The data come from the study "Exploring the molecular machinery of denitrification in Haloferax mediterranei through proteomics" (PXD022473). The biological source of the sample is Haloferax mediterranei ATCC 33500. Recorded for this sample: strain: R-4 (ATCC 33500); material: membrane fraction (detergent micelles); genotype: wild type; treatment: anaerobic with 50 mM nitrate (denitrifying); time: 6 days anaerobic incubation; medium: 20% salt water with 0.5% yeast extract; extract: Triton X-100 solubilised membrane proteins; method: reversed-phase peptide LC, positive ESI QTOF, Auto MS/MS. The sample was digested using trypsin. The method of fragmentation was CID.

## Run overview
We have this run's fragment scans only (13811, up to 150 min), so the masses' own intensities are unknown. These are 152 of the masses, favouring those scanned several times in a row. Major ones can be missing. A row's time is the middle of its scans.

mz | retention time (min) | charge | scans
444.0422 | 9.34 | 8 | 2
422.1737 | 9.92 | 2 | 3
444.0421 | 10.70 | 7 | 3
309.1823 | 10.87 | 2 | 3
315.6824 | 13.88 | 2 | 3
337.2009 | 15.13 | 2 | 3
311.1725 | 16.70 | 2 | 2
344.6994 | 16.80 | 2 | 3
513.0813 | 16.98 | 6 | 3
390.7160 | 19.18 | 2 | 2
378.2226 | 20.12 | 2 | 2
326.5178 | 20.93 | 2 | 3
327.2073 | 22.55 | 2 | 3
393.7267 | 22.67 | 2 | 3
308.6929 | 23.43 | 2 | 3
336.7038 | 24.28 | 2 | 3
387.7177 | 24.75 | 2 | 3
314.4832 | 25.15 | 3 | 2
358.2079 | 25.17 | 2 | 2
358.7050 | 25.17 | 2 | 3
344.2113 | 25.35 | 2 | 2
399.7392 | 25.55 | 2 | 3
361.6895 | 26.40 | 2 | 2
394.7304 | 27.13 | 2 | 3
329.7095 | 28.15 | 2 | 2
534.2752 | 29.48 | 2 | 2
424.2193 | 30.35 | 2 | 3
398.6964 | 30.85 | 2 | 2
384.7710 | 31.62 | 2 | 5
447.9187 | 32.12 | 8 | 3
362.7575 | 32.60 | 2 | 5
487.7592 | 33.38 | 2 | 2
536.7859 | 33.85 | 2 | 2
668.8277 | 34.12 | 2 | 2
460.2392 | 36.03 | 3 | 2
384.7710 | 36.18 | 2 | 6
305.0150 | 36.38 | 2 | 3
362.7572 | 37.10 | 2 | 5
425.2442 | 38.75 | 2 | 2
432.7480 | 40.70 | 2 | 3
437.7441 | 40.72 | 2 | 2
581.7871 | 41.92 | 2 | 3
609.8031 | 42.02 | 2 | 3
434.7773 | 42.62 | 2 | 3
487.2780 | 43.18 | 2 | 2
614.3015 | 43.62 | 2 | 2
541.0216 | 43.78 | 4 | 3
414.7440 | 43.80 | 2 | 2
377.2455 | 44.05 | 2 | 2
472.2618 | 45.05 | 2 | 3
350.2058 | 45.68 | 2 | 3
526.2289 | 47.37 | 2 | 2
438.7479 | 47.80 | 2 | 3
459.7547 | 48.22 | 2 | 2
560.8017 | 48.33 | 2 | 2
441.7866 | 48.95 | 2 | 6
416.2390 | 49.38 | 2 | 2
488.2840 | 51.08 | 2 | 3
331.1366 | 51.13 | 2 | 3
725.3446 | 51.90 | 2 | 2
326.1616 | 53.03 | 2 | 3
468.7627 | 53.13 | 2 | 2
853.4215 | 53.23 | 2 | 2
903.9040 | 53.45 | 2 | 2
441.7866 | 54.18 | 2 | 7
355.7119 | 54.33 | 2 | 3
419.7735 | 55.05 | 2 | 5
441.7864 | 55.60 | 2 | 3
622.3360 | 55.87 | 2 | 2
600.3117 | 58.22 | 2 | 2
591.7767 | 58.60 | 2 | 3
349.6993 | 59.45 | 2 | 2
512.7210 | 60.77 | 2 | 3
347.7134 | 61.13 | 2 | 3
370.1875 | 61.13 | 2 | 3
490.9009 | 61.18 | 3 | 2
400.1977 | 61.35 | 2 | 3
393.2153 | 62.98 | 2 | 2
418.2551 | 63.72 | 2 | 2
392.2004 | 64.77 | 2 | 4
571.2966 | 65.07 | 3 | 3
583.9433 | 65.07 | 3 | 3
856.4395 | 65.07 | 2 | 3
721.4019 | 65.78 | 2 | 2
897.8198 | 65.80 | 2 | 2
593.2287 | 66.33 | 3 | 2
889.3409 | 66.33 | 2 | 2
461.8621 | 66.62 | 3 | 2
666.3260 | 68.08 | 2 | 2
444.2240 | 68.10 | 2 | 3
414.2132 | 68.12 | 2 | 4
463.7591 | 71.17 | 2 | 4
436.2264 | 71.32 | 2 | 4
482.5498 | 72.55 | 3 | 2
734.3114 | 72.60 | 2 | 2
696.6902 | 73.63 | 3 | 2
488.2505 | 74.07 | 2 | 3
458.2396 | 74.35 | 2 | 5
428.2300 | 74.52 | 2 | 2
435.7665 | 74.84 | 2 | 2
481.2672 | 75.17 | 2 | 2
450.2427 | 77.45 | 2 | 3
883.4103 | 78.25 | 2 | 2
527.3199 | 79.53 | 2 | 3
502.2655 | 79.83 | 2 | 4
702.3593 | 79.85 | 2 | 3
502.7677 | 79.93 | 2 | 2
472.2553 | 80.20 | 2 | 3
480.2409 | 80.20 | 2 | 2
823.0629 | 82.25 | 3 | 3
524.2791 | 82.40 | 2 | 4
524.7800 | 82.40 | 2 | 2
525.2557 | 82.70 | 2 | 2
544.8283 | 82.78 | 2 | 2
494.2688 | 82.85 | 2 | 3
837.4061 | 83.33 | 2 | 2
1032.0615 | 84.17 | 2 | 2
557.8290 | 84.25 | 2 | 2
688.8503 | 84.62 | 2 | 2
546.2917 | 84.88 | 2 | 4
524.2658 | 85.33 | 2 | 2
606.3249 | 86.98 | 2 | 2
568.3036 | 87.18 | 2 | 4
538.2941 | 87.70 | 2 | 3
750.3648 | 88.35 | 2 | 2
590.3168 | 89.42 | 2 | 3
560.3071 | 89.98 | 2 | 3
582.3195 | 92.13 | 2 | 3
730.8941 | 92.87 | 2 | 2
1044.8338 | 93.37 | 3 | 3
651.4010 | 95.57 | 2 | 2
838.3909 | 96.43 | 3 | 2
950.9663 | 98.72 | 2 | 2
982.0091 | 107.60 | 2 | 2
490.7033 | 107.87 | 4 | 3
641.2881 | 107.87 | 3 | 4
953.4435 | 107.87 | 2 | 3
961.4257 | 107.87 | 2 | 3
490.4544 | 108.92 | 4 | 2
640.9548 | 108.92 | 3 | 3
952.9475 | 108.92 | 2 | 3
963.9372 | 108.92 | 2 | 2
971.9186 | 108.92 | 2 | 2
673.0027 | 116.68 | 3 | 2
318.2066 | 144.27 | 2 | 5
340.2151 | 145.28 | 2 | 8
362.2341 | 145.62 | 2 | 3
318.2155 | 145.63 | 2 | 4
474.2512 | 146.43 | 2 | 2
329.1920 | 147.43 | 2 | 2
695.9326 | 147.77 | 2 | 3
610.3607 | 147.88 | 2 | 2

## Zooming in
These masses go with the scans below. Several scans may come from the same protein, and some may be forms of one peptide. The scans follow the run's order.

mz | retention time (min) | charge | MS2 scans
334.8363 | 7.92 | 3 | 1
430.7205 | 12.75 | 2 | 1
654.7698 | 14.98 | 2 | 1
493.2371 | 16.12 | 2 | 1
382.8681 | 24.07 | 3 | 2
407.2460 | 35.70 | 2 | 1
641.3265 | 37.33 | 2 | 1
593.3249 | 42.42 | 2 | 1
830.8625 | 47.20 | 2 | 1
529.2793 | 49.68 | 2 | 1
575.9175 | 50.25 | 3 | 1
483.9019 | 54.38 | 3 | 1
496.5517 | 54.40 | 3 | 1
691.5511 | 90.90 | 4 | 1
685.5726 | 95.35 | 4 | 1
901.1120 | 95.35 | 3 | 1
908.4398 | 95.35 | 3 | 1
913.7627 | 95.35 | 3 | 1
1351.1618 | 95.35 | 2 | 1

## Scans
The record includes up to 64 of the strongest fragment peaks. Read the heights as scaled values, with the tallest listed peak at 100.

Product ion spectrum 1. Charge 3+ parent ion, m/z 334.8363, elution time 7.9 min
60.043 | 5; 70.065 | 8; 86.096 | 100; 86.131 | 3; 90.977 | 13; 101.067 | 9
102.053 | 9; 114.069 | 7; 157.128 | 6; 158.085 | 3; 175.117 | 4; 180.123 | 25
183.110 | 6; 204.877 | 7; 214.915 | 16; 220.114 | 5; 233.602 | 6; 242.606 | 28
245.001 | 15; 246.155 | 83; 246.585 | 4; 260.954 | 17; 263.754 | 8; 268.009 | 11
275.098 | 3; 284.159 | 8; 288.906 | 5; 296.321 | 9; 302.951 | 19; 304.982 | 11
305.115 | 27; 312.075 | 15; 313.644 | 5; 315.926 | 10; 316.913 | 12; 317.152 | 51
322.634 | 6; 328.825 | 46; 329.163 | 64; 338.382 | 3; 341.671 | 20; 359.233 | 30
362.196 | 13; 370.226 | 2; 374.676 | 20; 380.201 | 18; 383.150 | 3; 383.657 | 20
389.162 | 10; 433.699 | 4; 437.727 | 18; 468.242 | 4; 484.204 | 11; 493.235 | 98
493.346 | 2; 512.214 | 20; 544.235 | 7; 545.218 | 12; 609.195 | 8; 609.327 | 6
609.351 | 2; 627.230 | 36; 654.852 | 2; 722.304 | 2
Likeliest peptide: QDREDLAR, probability 0.80
Protein: Phage-shock protein (pspA, I3R7X6), if the peptide is right
Interpreted peaks: 86.096: imm(L/I), 175.117: y1+, 180.123: y3++, 246.155: y2+, 322.634: b5++, 329.163: precursor-NH3+++, 359.233: y3+, 437.727: y7++, 512.214: b4-NH3+, 627.230: b5-NH3+

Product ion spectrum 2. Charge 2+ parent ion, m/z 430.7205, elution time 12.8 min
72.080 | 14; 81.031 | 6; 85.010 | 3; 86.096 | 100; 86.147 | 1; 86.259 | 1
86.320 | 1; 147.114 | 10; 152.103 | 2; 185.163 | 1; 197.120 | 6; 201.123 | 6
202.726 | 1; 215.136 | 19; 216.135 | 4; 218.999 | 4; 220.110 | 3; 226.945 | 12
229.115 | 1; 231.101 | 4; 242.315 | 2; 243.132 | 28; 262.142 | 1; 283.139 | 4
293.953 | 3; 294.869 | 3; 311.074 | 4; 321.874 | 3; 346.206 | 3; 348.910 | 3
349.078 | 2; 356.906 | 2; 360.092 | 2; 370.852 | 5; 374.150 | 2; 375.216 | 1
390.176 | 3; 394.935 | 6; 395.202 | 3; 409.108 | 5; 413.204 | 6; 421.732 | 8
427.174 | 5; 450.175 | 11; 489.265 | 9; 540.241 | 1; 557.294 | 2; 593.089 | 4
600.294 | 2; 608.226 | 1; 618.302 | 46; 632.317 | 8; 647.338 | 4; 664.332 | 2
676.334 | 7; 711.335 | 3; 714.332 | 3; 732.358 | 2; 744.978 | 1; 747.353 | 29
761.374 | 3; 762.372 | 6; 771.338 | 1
Likeliest peptide: LEENVEK, probability 0.70
Protein: Phage-shock protein (pspA, I3R7X6), if the peptide is right
Interpreted peaks: 72.080: imm(V), 86.096: imm(L/I), 147.114: y1+, 215.136: a2+, 243.132: b2+, 489.265: y4+, 600.294: y5-H2O+, 618.302: y5+, 714.332: b6+, 747.353: y6+

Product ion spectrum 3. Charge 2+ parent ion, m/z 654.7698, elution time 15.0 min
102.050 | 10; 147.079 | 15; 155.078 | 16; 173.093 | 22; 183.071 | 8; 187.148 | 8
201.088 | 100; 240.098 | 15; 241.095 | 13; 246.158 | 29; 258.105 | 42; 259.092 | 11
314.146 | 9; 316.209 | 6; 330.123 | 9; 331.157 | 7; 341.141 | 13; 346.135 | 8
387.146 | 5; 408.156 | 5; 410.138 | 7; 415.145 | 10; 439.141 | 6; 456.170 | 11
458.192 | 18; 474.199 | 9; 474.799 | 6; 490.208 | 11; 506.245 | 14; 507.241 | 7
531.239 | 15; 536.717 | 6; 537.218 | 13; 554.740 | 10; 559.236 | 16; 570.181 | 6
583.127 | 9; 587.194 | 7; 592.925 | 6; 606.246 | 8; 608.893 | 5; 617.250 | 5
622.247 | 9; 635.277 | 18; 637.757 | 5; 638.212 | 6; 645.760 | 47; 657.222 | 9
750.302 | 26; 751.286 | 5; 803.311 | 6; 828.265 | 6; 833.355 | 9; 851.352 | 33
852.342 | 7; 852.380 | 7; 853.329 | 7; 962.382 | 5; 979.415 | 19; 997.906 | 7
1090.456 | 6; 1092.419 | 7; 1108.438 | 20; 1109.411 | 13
Likeliest peptide: AEEQTDEMEAR, probability 0.99
Protein: Phage-shock protein (pspA, I3R7X6)
Interpreted peaks: 173.093: a2+, 201.088: b2+, 246.158: y2+, 259.092: int EE, 330.123: b3+, 458.192: b4+, 490.208: y8++, 506.245: y4+, 531.239: a5+, 554.740: y9++, 559.236: b5+, 635.277: y5+, 645.760: precursor-H2O++, 750.302: y6+, 803.311: b7+, 833.355: y7-H2O+, 851.352: y7+, 962.382: y8-NH3+, 979.415: y8+, 1090.456: y9-H2O+, 1108.438: y9+

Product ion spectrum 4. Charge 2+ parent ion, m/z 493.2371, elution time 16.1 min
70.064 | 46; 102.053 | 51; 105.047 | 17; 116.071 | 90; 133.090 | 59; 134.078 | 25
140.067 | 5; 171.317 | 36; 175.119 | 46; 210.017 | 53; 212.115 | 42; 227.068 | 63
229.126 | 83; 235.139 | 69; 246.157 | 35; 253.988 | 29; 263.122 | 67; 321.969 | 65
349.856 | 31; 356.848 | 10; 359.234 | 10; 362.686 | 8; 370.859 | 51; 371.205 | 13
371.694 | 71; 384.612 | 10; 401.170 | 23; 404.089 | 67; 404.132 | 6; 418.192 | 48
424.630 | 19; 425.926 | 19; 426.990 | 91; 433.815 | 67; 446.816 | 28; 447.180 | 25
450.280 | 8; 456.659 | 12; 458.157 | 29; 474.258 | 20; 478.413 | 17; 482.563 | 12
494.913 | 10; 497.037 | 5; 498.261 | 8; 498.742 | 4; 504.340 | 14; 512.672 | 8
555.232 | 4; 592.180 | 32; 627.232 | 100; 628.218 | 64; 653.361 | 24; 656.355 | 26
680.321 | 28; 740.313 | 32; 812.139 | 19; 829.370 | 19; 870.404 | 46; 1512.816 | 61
Likeliest peptide: [-17.0265]-QDREDLAR, probability 0.99
Protein: Phage-shock protein (pspA, I3R7X6)
Interpreted peaks: 102.053: imm(E), 175.119: y1+, 227.068: b2+, 229.126: y2-NH3+, 246.157: y2+, 359.234: y3+, 371.205: y6-H2O++, 371.694: y6-NH3++, 474.258: y4+, 627.232: b5+, 740.313: b6+

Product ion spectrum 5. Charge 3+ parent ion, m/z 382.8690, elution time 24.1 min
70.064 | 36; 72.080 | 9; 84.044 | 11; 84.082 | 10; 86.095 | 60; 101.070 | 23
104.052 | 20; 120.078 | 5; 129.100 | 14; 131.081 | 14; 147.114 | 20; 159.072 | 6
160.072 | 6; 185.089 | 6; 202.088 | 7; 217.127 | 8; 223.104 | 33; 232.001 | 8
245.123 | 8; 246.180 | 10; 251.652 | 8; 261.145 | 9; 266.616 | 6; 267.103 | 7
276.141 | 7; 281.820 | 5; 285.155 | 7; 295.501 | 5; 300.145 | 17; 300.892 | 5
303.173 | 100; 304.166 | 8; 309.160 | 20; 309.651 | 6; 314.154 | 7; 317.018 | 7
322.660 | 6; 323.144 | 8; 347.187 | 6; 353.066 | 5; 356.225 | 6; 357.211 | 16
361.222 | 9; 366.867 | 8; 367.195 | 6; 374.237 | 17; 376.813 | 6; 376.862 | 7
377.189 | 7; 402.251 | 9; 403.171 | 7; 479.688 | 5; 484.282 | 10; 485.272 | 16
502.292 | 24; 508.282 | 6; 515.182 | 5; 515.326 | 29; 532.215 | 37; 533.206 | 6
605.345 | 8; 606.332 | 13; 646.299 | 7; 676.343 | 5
Likeliest peptide: MRDELQQVK, probability 0.99
Protein: Phage-shock protein (pspA, I3R7X6)
Interpreted peaks: 72.080: imm(V), 84.044: imm(E-H2O), 84.082: imm(K-NH3), 86.095: imm(L/I), 101.070: imm(Q), 104.052: imm(M), 129.100: y1-H2O+, 147.114: y1+, 202.088: b3++, 246.180: y2+, 251.652: y4++, 266.616: b4++, 314.154: b5-H2O++, 356.225: y3-H2O+, 357.211: y3-NH3+, 374.237: y3+, 376.862: precursor-H2O+++, 377.189: precursor-NH3+++, 403.171: b3+, 484.282: y4-H2O+, 485.272: y4-NH3+, 502.292: y4+, 508.282: y8++, 515.182: b4-NH3+, 532.215: b4+

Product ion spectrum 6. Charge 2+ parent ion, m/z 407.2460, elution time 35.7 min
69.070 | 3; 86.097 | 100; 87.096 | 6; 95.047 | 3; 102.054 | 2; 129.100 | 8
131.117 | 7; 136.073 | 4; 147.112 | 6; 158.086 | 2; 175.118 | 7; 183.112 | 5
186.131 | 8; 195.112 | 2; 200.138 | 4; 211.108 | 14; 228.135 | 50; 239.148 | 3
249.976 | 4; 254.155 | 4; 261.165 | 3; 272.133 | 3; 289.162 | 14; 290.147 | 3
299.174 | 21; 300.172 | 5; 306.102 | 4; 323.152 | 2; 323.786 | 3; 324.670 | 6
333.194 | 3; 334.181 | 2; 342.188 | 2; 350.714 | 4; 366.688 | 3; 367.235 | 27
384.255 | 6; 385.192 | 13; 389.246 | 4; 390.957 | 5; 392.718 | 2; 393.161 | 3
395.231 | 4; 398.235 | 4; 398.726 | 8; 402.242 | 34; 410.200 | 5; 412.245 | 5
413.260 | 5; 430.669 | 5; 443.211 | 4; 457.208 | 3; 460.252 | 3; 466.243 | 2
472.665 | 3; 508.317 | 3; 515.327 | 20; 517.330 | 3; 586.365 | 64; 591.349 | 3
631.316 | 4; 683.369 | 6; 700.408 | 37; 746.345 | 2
Likeliest peptide: INALLNR, probability 0.90
Protein: Phage-shock protein (pspA, I3R7X6)
Interpreted peaks: 86.097: imm(L/I), 175.118: y1+, 200.138: a2+, 211.108: b2-NH3+, 228.135: b2+, 272.133: y2-NH3+, 289.162: y2+, 299.174: b3+, 350.714: y6++, 395.231: b4-NH3+, 402.242: y3+, 508.317: b5-NH3+, 515.327: y4+, 586.365: y5+, 700.408: y6+

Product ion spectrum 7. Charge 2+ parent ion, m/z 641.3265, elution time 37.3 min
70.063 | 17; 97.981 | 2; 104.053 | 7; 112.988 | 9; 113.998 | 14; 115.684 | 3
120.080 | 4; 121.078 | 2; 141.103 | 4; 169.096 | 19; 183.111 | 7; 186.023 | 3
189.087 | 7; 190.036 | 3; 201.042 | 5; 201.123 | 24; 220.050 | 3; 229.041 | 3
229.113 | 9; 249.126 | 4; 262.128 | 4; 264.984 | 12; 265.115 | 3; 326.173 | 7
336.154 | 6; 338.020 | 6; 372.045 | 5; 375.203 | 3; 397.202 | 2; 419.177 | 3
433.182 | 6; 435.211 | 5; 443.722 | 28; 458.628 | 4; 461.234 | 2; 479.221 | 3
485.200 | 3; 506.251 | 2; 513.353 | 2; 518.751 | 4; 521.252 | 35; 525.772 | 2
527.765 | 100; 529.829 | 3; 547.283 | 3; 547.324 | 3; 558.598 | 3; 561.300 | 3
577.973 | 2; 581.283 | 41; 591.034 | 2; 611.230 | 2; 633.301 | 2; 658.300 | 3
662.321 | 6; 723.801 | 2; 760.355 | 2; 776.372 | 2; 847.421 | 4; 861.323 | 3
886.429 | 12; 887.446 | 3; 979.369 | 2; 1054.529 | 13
Likeliest peptide: TSFVANTGEVTR, probability 0.90
Protein: DNA gyrase subunit A (gyrA, I3R527)
Interpreted peaks: 120.080: imm(F), 189.087: b2+, 336.154: b3+, 506.251: b5+, 547.283: y10++, 561.300: y5+, 760.355: b8-H2O+, 776.372: y7+, 847.421: y8+

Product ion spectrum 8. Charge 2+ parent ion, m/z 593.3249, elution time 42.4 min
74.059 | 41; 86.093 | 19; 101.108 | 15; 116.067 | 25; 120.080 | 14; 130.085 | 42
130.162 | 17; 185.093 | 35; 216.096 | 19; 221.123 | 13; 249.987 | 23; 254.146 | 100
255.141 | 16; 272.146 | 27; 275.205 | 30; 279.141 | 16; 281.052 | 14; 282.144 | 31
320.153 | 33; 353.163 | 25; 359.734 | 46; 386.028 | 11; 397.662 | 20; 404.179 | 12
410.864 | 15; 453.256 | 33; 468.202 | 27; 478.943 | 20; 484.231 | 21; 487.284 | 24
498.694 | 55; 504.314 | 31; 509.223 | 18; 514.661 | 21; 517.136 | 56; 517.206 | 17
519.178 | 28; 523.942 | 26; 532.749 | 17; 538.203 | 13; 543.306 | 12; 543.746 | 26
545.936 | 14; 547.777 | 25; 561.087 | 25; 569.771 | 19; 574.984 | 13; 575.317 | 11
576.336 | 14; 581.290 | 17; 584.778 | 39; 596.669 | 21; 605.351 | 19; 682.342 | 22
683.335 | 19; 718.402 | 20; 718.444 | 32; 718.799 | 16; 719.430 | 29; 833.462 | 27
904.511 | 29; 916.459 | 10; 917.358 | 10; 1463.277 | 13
Likeliest peptide: [-17.0265]-QGIADLTTQKK, probability 0.99
Protein: Phage-shock protein (pspA, I3R7X6)
Interpreted peaks: 74.059: imm(T), 101.108: imm(K), 130.085: y1-NH3+, 254.146: a3+, 275.205: y2+, 282.144: b3+, 468.202: b5+, 487.284: y4-NH3+, 504.314: y4+, 581.290: b6+, 605.351: y5+, 682.342: b7+, 718.444: y6+, 833.462: y7+, 904.511: y8+

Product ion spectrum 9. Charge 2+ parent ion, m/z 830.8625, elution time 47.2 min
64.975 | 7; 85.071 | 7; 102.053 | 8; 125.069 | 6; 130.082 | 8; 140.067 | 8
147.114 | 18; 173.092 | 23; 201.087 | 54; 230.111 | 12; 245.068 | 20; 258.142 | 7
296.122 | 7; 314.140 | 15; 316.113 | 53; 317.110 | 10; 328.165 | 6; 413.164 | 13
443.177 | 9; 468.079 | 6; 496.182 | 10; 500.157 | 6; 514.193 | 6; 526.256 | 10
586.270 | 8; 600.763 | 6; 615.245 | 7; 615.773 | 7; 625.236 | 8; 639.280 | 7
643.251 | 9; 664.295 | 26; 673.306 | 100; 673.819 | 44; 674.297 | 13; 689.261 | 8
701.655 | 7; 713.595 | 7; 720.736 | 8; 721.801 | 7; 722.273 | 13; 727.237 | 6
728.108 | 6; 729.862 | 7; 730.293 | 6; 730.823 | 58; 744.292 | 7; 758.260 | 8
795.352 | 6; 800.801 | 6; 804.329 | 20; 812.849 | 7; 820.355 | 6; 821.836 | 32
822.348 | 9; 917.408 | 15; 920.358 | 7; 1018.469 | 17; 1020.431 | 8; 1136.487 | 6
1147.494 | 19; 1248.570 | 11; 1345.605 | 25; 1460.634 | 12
Likeliest peptide: AEDPTETLDYSYEK, probability 0.99
Protein: Phage-shock protein (pspA, I3R7X6)
Interpreted peaks: 147.114: y1+, 173.092: a2+, 201.087: b2+, 258.142: y2-H2O+, 316.113: b3+, 413.164: b4+, 443.177: int EDPT, 526.256: y4+, 615.773: y10-H2O++, 625.236: b6-H2O+, 643.251: b6+, 664.295: y11-H2O++, 673.306: y11++, 721.801: y12-H2O++, 730.823: y12++, 744.292: b7+, 795.352: y13++, 804.329: y6+, 822.348: precursor-NH3++, 917.408: y7+, 1018.469: y8+, 1147.494: y9+, 1248.570: y10+, 1345.605: y11+, 1460.634: y12+

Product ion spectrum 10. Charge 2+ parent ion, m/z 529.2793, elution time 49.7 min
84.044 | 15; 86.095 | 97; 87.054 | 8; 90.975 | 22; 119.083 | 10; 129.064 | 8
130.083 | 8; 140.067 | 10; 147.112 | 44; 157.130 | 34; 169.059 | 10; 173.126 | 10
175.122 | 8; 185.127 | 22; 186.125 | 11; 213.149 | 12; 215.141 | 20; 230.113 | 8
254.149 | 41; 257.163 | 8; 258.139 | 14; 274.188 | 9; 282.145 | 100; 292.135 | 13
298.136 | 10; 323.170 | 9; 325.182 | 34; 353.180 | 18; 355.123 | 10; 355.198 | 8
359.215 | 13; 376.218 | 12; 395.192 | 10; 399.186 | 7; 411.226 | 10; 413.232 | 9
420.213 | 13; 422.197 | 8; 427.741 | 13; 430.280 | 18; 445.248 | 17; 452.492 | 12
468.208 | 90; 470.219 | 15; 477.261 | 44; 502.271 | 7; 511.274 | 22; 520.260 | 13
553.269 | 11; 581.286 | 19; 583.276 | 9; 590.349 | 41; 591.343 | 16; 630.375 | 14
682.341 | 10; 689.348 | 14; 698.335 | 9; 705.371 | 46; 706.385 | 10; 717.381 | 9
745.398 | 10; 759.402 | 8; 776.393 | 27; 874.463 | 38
Relative to scan 8, this peptide measures about 128.09 Da lighter. The peaks in common include scan 8's b3+, b5+, b6+ and b7+. Shifted by that mass: that scan's y2+ to 147.112 (y1+ here), y4+ to 376.218 (y3+ here), y5+ to 477.261 (y4+ here), y6+ to 590.349 (y5+ here), y7+ to 705.371 (y6+ here).
Likeliest peptide: [-17.0265]-QGIADLTTQK, probability 0.99
Protein: Phage-shock protein (pspA, I3R7X6)
Interpreted peaks: 84.044: a1+, 86.095: imm(L/I), 130.083: y1-NH3+, 147.112: y1+, 169.059: b2+, 185.127: int IA, 230.113: int TQ, 254.149: a3+, 258.139: y2-NH3+, 282.145: b3+, 353.180: b4+, 376.218: y3+, 445.248: y8++, 468.208: b5+, 477.261: y4+, 581.286: b6+, 590.349: y5+, 682.341: b7+, 705.371: y6+, 759.402: y7-NH3+

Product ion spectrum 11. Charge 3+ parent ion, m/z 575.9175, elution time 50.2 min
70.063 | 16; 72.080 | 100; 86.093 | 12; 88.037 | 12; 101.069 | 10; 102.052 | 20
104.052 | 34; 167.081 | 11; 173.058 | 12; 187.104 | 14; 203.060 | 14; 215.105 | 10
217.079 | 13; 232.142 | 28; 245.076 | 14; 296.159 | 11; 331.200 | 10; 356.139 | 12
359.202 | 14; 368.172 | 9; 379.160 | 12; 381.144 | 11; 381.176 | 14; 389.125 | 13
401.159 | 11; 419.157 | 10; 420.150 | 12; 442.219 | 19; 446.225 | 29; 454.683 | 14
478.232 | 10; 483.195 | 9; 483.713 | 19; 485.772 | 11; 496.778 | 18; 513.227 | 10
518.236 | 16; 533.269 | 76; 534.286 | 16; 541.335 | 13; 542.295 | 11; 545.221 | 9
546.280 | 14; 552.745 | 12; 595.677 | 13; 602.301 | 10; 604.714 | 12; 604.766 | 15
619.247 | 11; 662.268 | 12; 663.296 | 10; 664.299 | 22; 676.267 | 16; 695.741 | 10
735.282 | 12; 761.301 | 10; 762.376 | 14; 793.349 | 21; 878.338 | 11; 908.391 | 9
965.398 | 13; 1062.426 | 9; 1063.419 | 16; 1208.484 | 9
Likeliest peptide: VSEAMSGVGDEMSDVGR, probability 0.99
Protein: Phage-shock protein (pspA, I3R7X6)
Interpreted peaks: 72.080: imm(V), 104.052: imm(M), 187.104: b2+, 215.105: y4-NH3++, 232.142: y2+, 419.157: int SEAM, 483.195: y9++, 518.236: b5+, 533.269: y5+, 552.745: y11-NH3++, 604.766: y12++, 664.299: y6+, 793.349: y7+, 908.391: y8+, 965.398: y9+, 1062.426: b11+

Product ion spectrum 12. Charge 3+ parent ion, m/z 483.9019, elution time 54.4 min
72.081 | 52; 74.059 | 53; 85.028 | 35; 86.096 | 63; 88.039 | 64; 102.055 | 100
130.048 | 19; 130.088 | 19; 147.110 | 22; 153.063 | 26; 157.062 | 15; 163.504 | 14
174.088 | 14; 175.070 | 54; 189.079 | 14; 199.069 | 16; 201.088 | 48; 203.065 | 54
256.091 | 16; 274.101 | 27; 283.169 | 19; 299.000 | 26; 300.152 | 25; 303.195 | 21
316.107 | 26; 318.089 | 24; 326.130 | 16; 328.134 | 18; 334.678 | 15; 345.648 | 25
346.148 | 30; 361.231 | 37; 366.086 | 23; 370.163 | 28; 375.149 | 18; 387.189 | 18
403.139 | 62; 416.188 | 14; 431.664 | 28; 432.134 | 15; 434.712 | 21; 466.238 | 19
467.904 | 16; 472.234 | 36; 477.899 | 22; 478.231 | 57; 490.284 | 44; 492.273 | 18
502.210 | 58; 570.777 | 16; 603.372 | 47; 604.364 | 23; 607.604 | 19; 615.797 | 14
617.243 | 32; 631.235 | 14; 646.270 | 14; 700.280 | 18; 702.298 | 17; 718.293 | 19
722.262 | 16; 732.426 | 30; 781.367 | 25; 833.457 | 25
Likeliest peptide: SDAEVDTELETLK, probability 0.99
Protein: Phage-shock protein (pspA, I3R7X6)
Interpreted peaks: 72.081: imm(V), 74.059: y1++, 86.096: imm(L/I), 88.039: imm(D), 102.055: imm(E), 130.088: y1-NH3+, 147.110: y1+, 175.070: a2+, 203.065: b2+, 256.091: b3-H2O+, 274.101: b3+, 300.152: int AEV, 375.149: a4+, 403.139: b4+, 466.238: y8-NH3++, 477.899: precursor-H2O+++, 478.231: precursor-NH3+++, 490.284: y4+, 502.210: b5+, 603.372: y5+, 615.797: y11-NH3++, 617.243: b6+, 700.280: b7-H2O+, 718.293: b7+, 732.426: y6+, 833.457: y7+

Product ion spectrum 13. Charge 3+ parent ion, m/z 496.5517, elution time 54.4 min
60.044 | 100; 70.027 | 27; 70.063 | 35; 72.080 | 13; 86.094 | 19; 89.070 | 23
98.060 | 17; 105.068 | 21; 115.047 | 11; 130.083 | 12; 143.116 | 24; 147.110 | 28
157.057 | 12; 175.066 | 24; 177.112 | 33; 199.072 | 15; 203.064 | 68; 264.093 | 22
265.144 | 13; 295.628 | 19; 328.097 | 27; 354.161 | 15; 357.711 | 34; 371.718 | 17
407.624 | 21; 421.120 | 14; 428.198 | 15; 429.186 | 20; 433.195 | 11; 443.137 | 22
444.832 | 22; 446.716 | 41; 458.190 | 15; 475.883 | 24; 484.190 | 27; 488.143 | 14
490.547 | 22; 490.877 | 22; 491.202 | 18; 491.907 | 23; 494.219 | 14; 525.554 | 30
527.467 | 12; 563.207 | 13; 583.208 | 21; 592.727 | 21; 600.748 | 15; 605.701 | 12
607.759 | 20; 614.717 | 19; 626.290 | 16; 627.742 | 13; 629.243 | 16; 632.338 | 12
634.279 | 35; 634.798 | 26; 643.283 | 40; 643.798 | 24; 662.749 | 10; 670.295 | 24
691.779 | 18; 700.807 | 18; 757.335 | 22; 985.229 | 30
Likeliest peptide: no peptide assigned

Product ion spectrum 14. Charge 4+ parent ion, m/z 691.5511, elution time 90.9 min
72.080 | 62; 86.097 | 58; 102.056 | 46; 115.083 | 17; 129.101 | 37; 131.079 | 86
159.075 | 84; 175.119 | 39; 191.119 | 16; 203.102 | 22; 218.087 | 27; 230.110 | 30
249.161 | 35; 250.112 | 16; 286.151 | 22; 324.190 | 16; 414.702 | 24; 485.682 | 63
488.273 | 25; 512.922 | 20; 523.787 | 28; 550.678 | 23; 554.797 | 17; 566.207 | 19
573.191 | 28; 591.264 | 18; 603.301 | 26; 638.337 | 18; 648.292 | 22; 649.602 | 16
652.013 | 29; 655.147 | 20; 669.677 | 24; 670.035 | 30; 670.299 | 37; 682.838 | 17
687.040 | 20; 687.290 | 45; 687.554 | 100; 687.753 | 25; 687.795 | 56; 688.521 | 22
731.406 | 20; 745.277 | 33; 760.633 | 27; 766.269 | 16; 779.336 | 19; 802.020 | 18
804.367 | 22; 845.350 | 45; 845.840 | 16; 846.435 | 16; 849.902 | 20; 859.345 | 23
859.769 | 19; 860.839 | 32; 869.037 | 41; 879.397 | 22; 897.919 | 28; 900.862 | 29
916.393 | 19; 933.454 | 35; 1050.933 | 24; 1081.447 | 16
Likeliest peptide: SAAMDELVDEGAFDEVLSDKDAIER and a calcium ion in place of two protons (+37.947 Da), position not fixed by the fragments, probability 0.40
Protein: Phage-shock protein (pspA, I3R7X6), if the peptide is right
Interpreted peaks: 72.080: imm(V), 86.097: imm(L/I), 131.079: a2+, 159.075: b2+, 175.119: y1+, 230.110: b3+, 286.151: y2-H2O+, 488.273: y4+, 512.922: y13+++, 523.787: y9++, 603.301: y5+, 649.602: y17+++, 687.040: precursor-H2O++++, 687.290: precursor-NH3++++, 731.406: y6+, 845.350: y22+++, 846.435: y7+, 869.037: y23+++, 933.454: y8+

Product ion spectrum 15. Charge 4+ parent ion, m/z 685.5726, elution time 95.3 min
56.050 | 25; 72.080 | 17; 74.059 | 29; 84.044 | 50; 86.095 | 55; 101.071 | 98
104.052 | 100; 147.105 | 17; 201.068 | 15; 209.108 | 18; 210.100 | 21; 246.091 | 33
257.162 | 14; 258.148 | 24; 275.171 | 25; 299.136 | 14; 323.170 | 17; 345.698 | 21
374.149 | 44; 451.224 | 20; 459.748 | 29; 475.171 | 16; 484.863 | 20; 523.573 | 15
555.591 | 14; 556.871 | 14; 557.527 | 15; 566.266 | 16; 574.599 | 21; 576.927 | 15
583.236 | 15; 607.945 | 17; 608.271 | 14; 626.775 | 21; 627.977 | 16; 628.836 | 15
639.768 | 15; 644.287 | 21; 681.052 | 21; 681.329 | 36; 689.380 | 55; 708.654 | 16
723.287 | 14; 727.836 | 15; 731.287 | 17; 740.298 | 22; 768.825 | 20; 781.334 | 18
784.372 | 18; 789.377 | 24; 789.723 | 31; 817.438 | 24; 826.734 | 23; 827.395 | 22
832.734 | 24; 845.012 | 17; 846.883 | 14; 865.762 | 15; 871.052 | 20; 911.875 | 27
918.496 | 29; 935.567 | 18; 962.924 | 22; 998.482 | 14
Likeliest peptide: MNQIEELDAQIAGLQETQDSLVQK plus a calcium ion in place of two protons (+37.947 Da), site not determined, probability 0.40
Protein: Phage-shock protein (pspA, I3R7X6), if the peptide is right
Interpreted peaks: 72.080: imm(V), 74.059: y1++, 84.044: imm(E-H2O), 86.095: imm(L/I), 101.071: imm(Q), 104.052: imm(M), 246.091: b2+, 257.162: y2-H2O+, 258.148: y2-NH3+, 275.171: y2+, 374.149: b3+, 459.748: y8++, 689.380: y6+, 727.836: y13++, 817.438: y7+, 918.496: y8+

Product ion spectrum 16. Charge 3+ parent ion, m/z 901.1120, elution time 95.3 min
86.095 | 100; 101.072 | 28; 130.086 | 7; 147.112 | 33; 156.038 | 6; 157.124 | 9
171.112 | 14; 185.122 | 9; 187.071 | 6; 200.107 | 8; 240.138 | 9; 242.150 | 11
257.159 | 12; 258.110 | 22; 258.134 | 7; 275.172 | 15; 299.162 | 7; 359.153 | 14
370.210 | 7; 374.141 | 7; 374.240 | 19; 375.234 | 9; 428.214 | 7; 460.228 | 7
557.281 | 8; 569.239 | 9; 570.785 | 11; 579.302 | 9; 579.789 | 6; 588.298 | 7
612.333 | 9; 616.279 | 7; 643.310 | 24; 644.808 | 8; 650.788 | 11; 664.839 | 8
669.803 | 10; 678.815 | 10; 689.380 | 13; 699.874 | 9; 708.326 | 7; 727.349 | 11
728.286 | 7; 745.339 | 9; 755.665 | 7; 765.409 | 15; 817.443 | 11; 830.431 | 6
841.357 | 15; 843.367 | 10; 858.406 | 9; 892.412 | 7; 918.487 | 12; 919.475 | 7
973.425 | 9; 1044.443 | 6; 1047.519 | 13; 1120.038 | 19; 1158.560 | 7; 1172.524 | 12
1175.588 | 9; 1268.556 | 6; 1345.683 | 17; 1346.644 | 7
Likeliest peptide: MNQIEELDAQIAGLQETQDSLVQK, probability 0.99
Protein: Phage-shock protein (pspA, I3R7X6)
Interpreted peaks: 86.095: imm(L/I), 130.086: y1-NH3+, 147.112: y1+, 171.112: int GL, 187.071: int DA, 242.150: int QI, 257.159: y2-H2O+, 258.110: int QE, 275.172: y2+, 359.153: int QET, 370.210: int QIAG, 374.240: y3+, 428.214: int LDAQ, 579.302: y10-H2O++, 579.789: y10-NH3++, 588.298: y10++, 616.279: b5+, 664.839: y12-NH3++, 689.380: y6+, 699.874: y13-H2O++, 728.286: b6-NH3+, 765.409: y14++, 817.443: y7+, 858.406: b7+, 918.487: y8+, 973.425: b8+, 1047.519: y9+, 1158.560: y10-NH3+, 1172.524: b10+, 1175.588: y10+, 1345.683: y12+

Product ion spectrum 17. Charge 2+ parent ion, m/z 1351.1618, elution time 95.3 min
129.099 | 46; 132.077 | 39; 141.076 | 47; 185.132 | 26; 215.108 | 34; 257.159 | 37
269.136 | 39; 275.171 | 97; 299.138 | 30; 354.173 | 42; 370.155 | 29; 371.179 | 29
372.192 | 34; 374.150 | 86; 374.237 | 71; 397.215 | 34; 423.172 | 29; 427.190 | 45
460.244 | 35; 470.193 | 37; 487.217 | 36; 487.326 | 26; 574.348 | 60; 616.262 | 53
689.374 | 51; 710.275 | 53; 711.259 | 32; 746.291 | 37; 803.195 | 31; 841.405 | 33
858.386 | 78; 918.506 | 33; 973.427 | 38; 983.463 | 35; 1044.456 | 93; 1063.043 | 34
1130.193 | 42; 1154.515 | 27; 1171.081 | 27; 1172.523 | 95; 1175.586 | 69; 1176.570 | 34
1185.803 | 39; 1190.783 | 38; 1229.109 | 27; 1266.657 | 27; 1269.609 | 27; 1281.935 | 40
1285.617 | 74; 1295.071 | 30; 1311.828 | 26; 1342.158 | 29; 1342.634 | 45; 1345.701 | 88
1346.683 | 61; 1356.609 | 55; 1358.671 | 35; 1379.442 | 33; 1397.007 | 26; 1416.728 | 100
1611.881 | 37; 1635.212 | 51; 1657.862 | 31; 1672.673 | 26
The same neutral mass as scan 16, at another charge and at about the same time. Shared peaks include scan 16's b8+, b10+, y2+, y3+, y6+, y8+, y10+ and y12+.
Likeliest peptide: MNQIEELDAQIAGLQETQDSLVQK, probability 0.99
Protein: Phage-shock protein (pspA, I3R7X6)
Interpreted peaks: 257.159: y2-H2O+, 275.171: y2+, 374.150: b3+, 374.237: y3+, 487.326: y4+, 574.348: y5+, 689.374: y6+, 858.386: b7+, 918.506: y8+, 973.427: b8+, 1044.456: b9+, 1154.515: b10-H2O+, 1172.523: b10+, 1175.586: y10+, 1285.617: b11+, 1342.158: precursor-H2O++, 1342.634: precursor-NH3++, 1345.701: y12+, 1416.728: y13+, 1657.862: y15+

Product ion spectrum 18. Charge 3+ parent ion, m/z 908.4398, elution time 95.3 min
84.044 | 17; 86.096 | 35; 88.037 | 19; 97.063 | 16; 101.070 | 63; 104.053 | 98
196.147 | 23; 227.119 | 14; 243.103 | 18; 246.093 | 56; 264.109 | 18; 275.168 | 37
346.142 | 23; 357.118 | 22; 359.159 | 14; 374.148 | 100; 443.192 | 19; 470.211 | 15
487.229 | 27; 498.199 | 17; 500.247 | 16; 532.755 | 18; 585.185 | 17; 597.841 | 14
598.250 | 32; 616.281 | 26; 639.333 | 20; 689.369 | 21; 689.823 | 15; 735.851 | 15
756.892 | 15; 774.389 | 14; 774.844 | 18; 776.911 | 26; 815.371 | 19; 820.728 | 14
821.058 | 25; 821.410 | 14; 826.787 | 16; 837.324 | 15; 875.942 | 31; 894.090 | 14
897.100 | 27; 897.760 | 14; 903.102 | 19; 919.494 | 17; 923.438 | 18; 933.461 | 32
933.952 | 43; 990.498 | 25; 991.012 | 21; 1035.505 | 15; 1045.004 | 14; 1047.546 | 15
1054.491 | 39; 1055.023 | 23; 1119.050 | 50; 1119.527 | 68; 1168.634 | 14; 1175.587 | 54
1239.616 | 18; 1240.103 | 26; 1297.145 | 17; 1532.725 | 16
Likeliest peptide: MNQIEELDAQIAGLQETQDSLVQK with a sodium ion in place of a proton (+21.982 Da); the site is not settled, probability 0.40
Protein: Phage-shock protein (pspA, I3R7X6), if the peptide is right
Interpreted peaks: 84.044: imm(E-H2O), 86.096: imm(L/I), 101.070: imm(Q), 104.053: imm(M), 246.093: b2+, 275.168: y2+, 357.118: b3-NH3+, 374.148: b3+, 470.211: b4-NH3+, 487.229: b4+, 616.281: b5+, 756.892: y14-NH3++, 933.461: y17++, 1047.546: y9+, 1119.050: y20++, 1175.587: y10+, 1239.616: y22++

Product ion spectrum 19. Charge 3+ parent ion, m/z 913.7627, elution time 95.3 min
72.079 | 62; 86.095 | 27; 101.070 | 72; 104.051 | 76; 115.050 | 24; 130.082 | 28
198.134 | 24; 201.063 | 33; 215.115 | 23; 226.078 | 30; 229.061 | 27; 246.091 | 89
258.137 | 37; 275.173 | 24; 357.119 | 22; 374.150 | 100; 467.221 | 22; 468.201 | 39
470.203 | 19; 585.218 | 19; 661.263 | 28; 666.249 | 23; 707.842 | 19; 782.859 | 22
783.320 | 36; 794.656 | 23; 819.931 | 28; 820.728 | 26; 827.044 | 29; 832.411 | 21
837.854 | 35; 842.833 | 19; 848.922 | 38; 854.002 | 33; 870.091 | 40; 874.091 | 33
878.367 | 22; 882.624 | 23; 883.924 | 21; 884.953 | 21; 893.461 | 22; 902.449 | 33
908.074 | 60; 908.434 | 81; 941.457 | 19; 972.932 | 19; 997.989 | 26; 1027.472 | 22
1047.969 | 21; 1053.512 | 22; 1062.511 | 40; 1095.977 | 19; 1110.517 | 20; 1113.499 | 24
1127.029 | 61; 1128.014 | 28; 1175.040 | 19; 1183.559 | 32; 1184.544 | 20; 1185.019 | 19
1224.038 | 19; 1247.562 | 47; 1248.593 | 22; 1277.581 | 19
Likeliest peptide: MNQIEELDAQIAGLQETQDSLVQK with a calcium ion in place of two protons (+37.947 Da) (unlocalised), probability 0.40
Protein: Phage-shock protein (pspA, I3R7X6), if the peptide is right
Interpreted peaks: 72.079: imm(V), 86.095: imm(L/I), 101.070: imm(Q), 104.051: imm(M), 229.061: b2-NH3+, 246.091: b2+, 275.173: y2+, 357.119: b3-NH3+, 374.150: b3+, 470.203: b4-NH3+, 870.091: y23+++, 941.457: y17++, 997.989: y18++, 1053.512: y19-H2O++, 1062.511: y19++, 1127.029: y20++

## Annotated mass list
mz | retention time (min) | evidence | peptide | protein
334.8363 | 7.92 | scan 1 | QDREDLAR (uncertain) | pspA, if the peptide is right
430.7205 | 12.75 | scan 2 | LEENVEK (uncertain) | pspA, if the peptide is right
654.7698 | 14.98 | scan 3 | AEEQTDEMEAR | pspA
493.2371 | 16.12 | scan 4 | [-17.0265]-QDREDLAR | pspA
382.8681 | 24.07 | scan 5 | MRDELQQVK | pspA
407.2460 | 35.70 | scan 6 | INALLNR | pspA
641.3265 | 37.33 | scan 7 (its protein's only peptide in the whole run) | TSFVANTGEVTR | gyrA (rests on one peptide)
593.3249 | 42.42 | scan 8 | [-17.0265]-QGIADLTTQKK | pspA
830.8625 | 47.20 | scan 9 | AEDPTETLDYSYEK | pspA
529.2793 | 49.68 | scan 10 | [-17.0265]-QGIADLTTQK | pspA
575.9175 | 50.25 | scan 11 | VSEAMSGVGDEMSDVGR | pspA
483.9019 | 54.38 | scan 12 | SDAEVDTELETLK | pspA
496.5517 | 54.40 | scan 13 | unknown | -
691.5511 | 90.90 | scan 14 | SAAMDELVDEGAFDEVLSDKDAIER, carrying a calcium ion in place of two protons (+37.947 Da) at an undetermined site (only a guess) | pspA, if the peptide is right
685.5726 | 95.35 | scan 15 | MNQIEELDAQIAGLQETQDSLVQK, carrying a calcium ion in place of two protons (+37.947 Da) at an undetermined site (only a guess) | pspA, if the peptide is right
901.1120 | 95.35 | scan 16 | MNQIEELDAQIAGLQETQDSLVQK | pspA
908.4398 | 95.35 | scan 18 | MNQIEELDAQIAGLQETQDSLVQK, carrying a sodium ion in place of a proton (+21.982 Da) at an undetermined site (only a guess) | pspA, if the peptide is right
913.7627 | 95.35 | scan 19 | MNQIEELDAQIAGLQETQDSLVQK plus a calcium ion in place of two protons (+37.947 Da), site not determined (only a guess) | pspA, if the peptide is right
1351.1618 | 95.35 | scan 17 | MNQIEELDAQIAGLQETQDSLVQK | pspA

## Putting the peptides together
- Scans 3, 4, 5, 6, 8, 9, 10, 11, 12, 16 and 17: 10 peptides of Phage-shock protein (pspA, I3R7X6). These scans cover residues 15-55, 81-88, 98-121, 152-168, 173-183 and 215-227 of its 281 residues. Scans 1, 2, 14, 15, 18 and 19 may belong here too.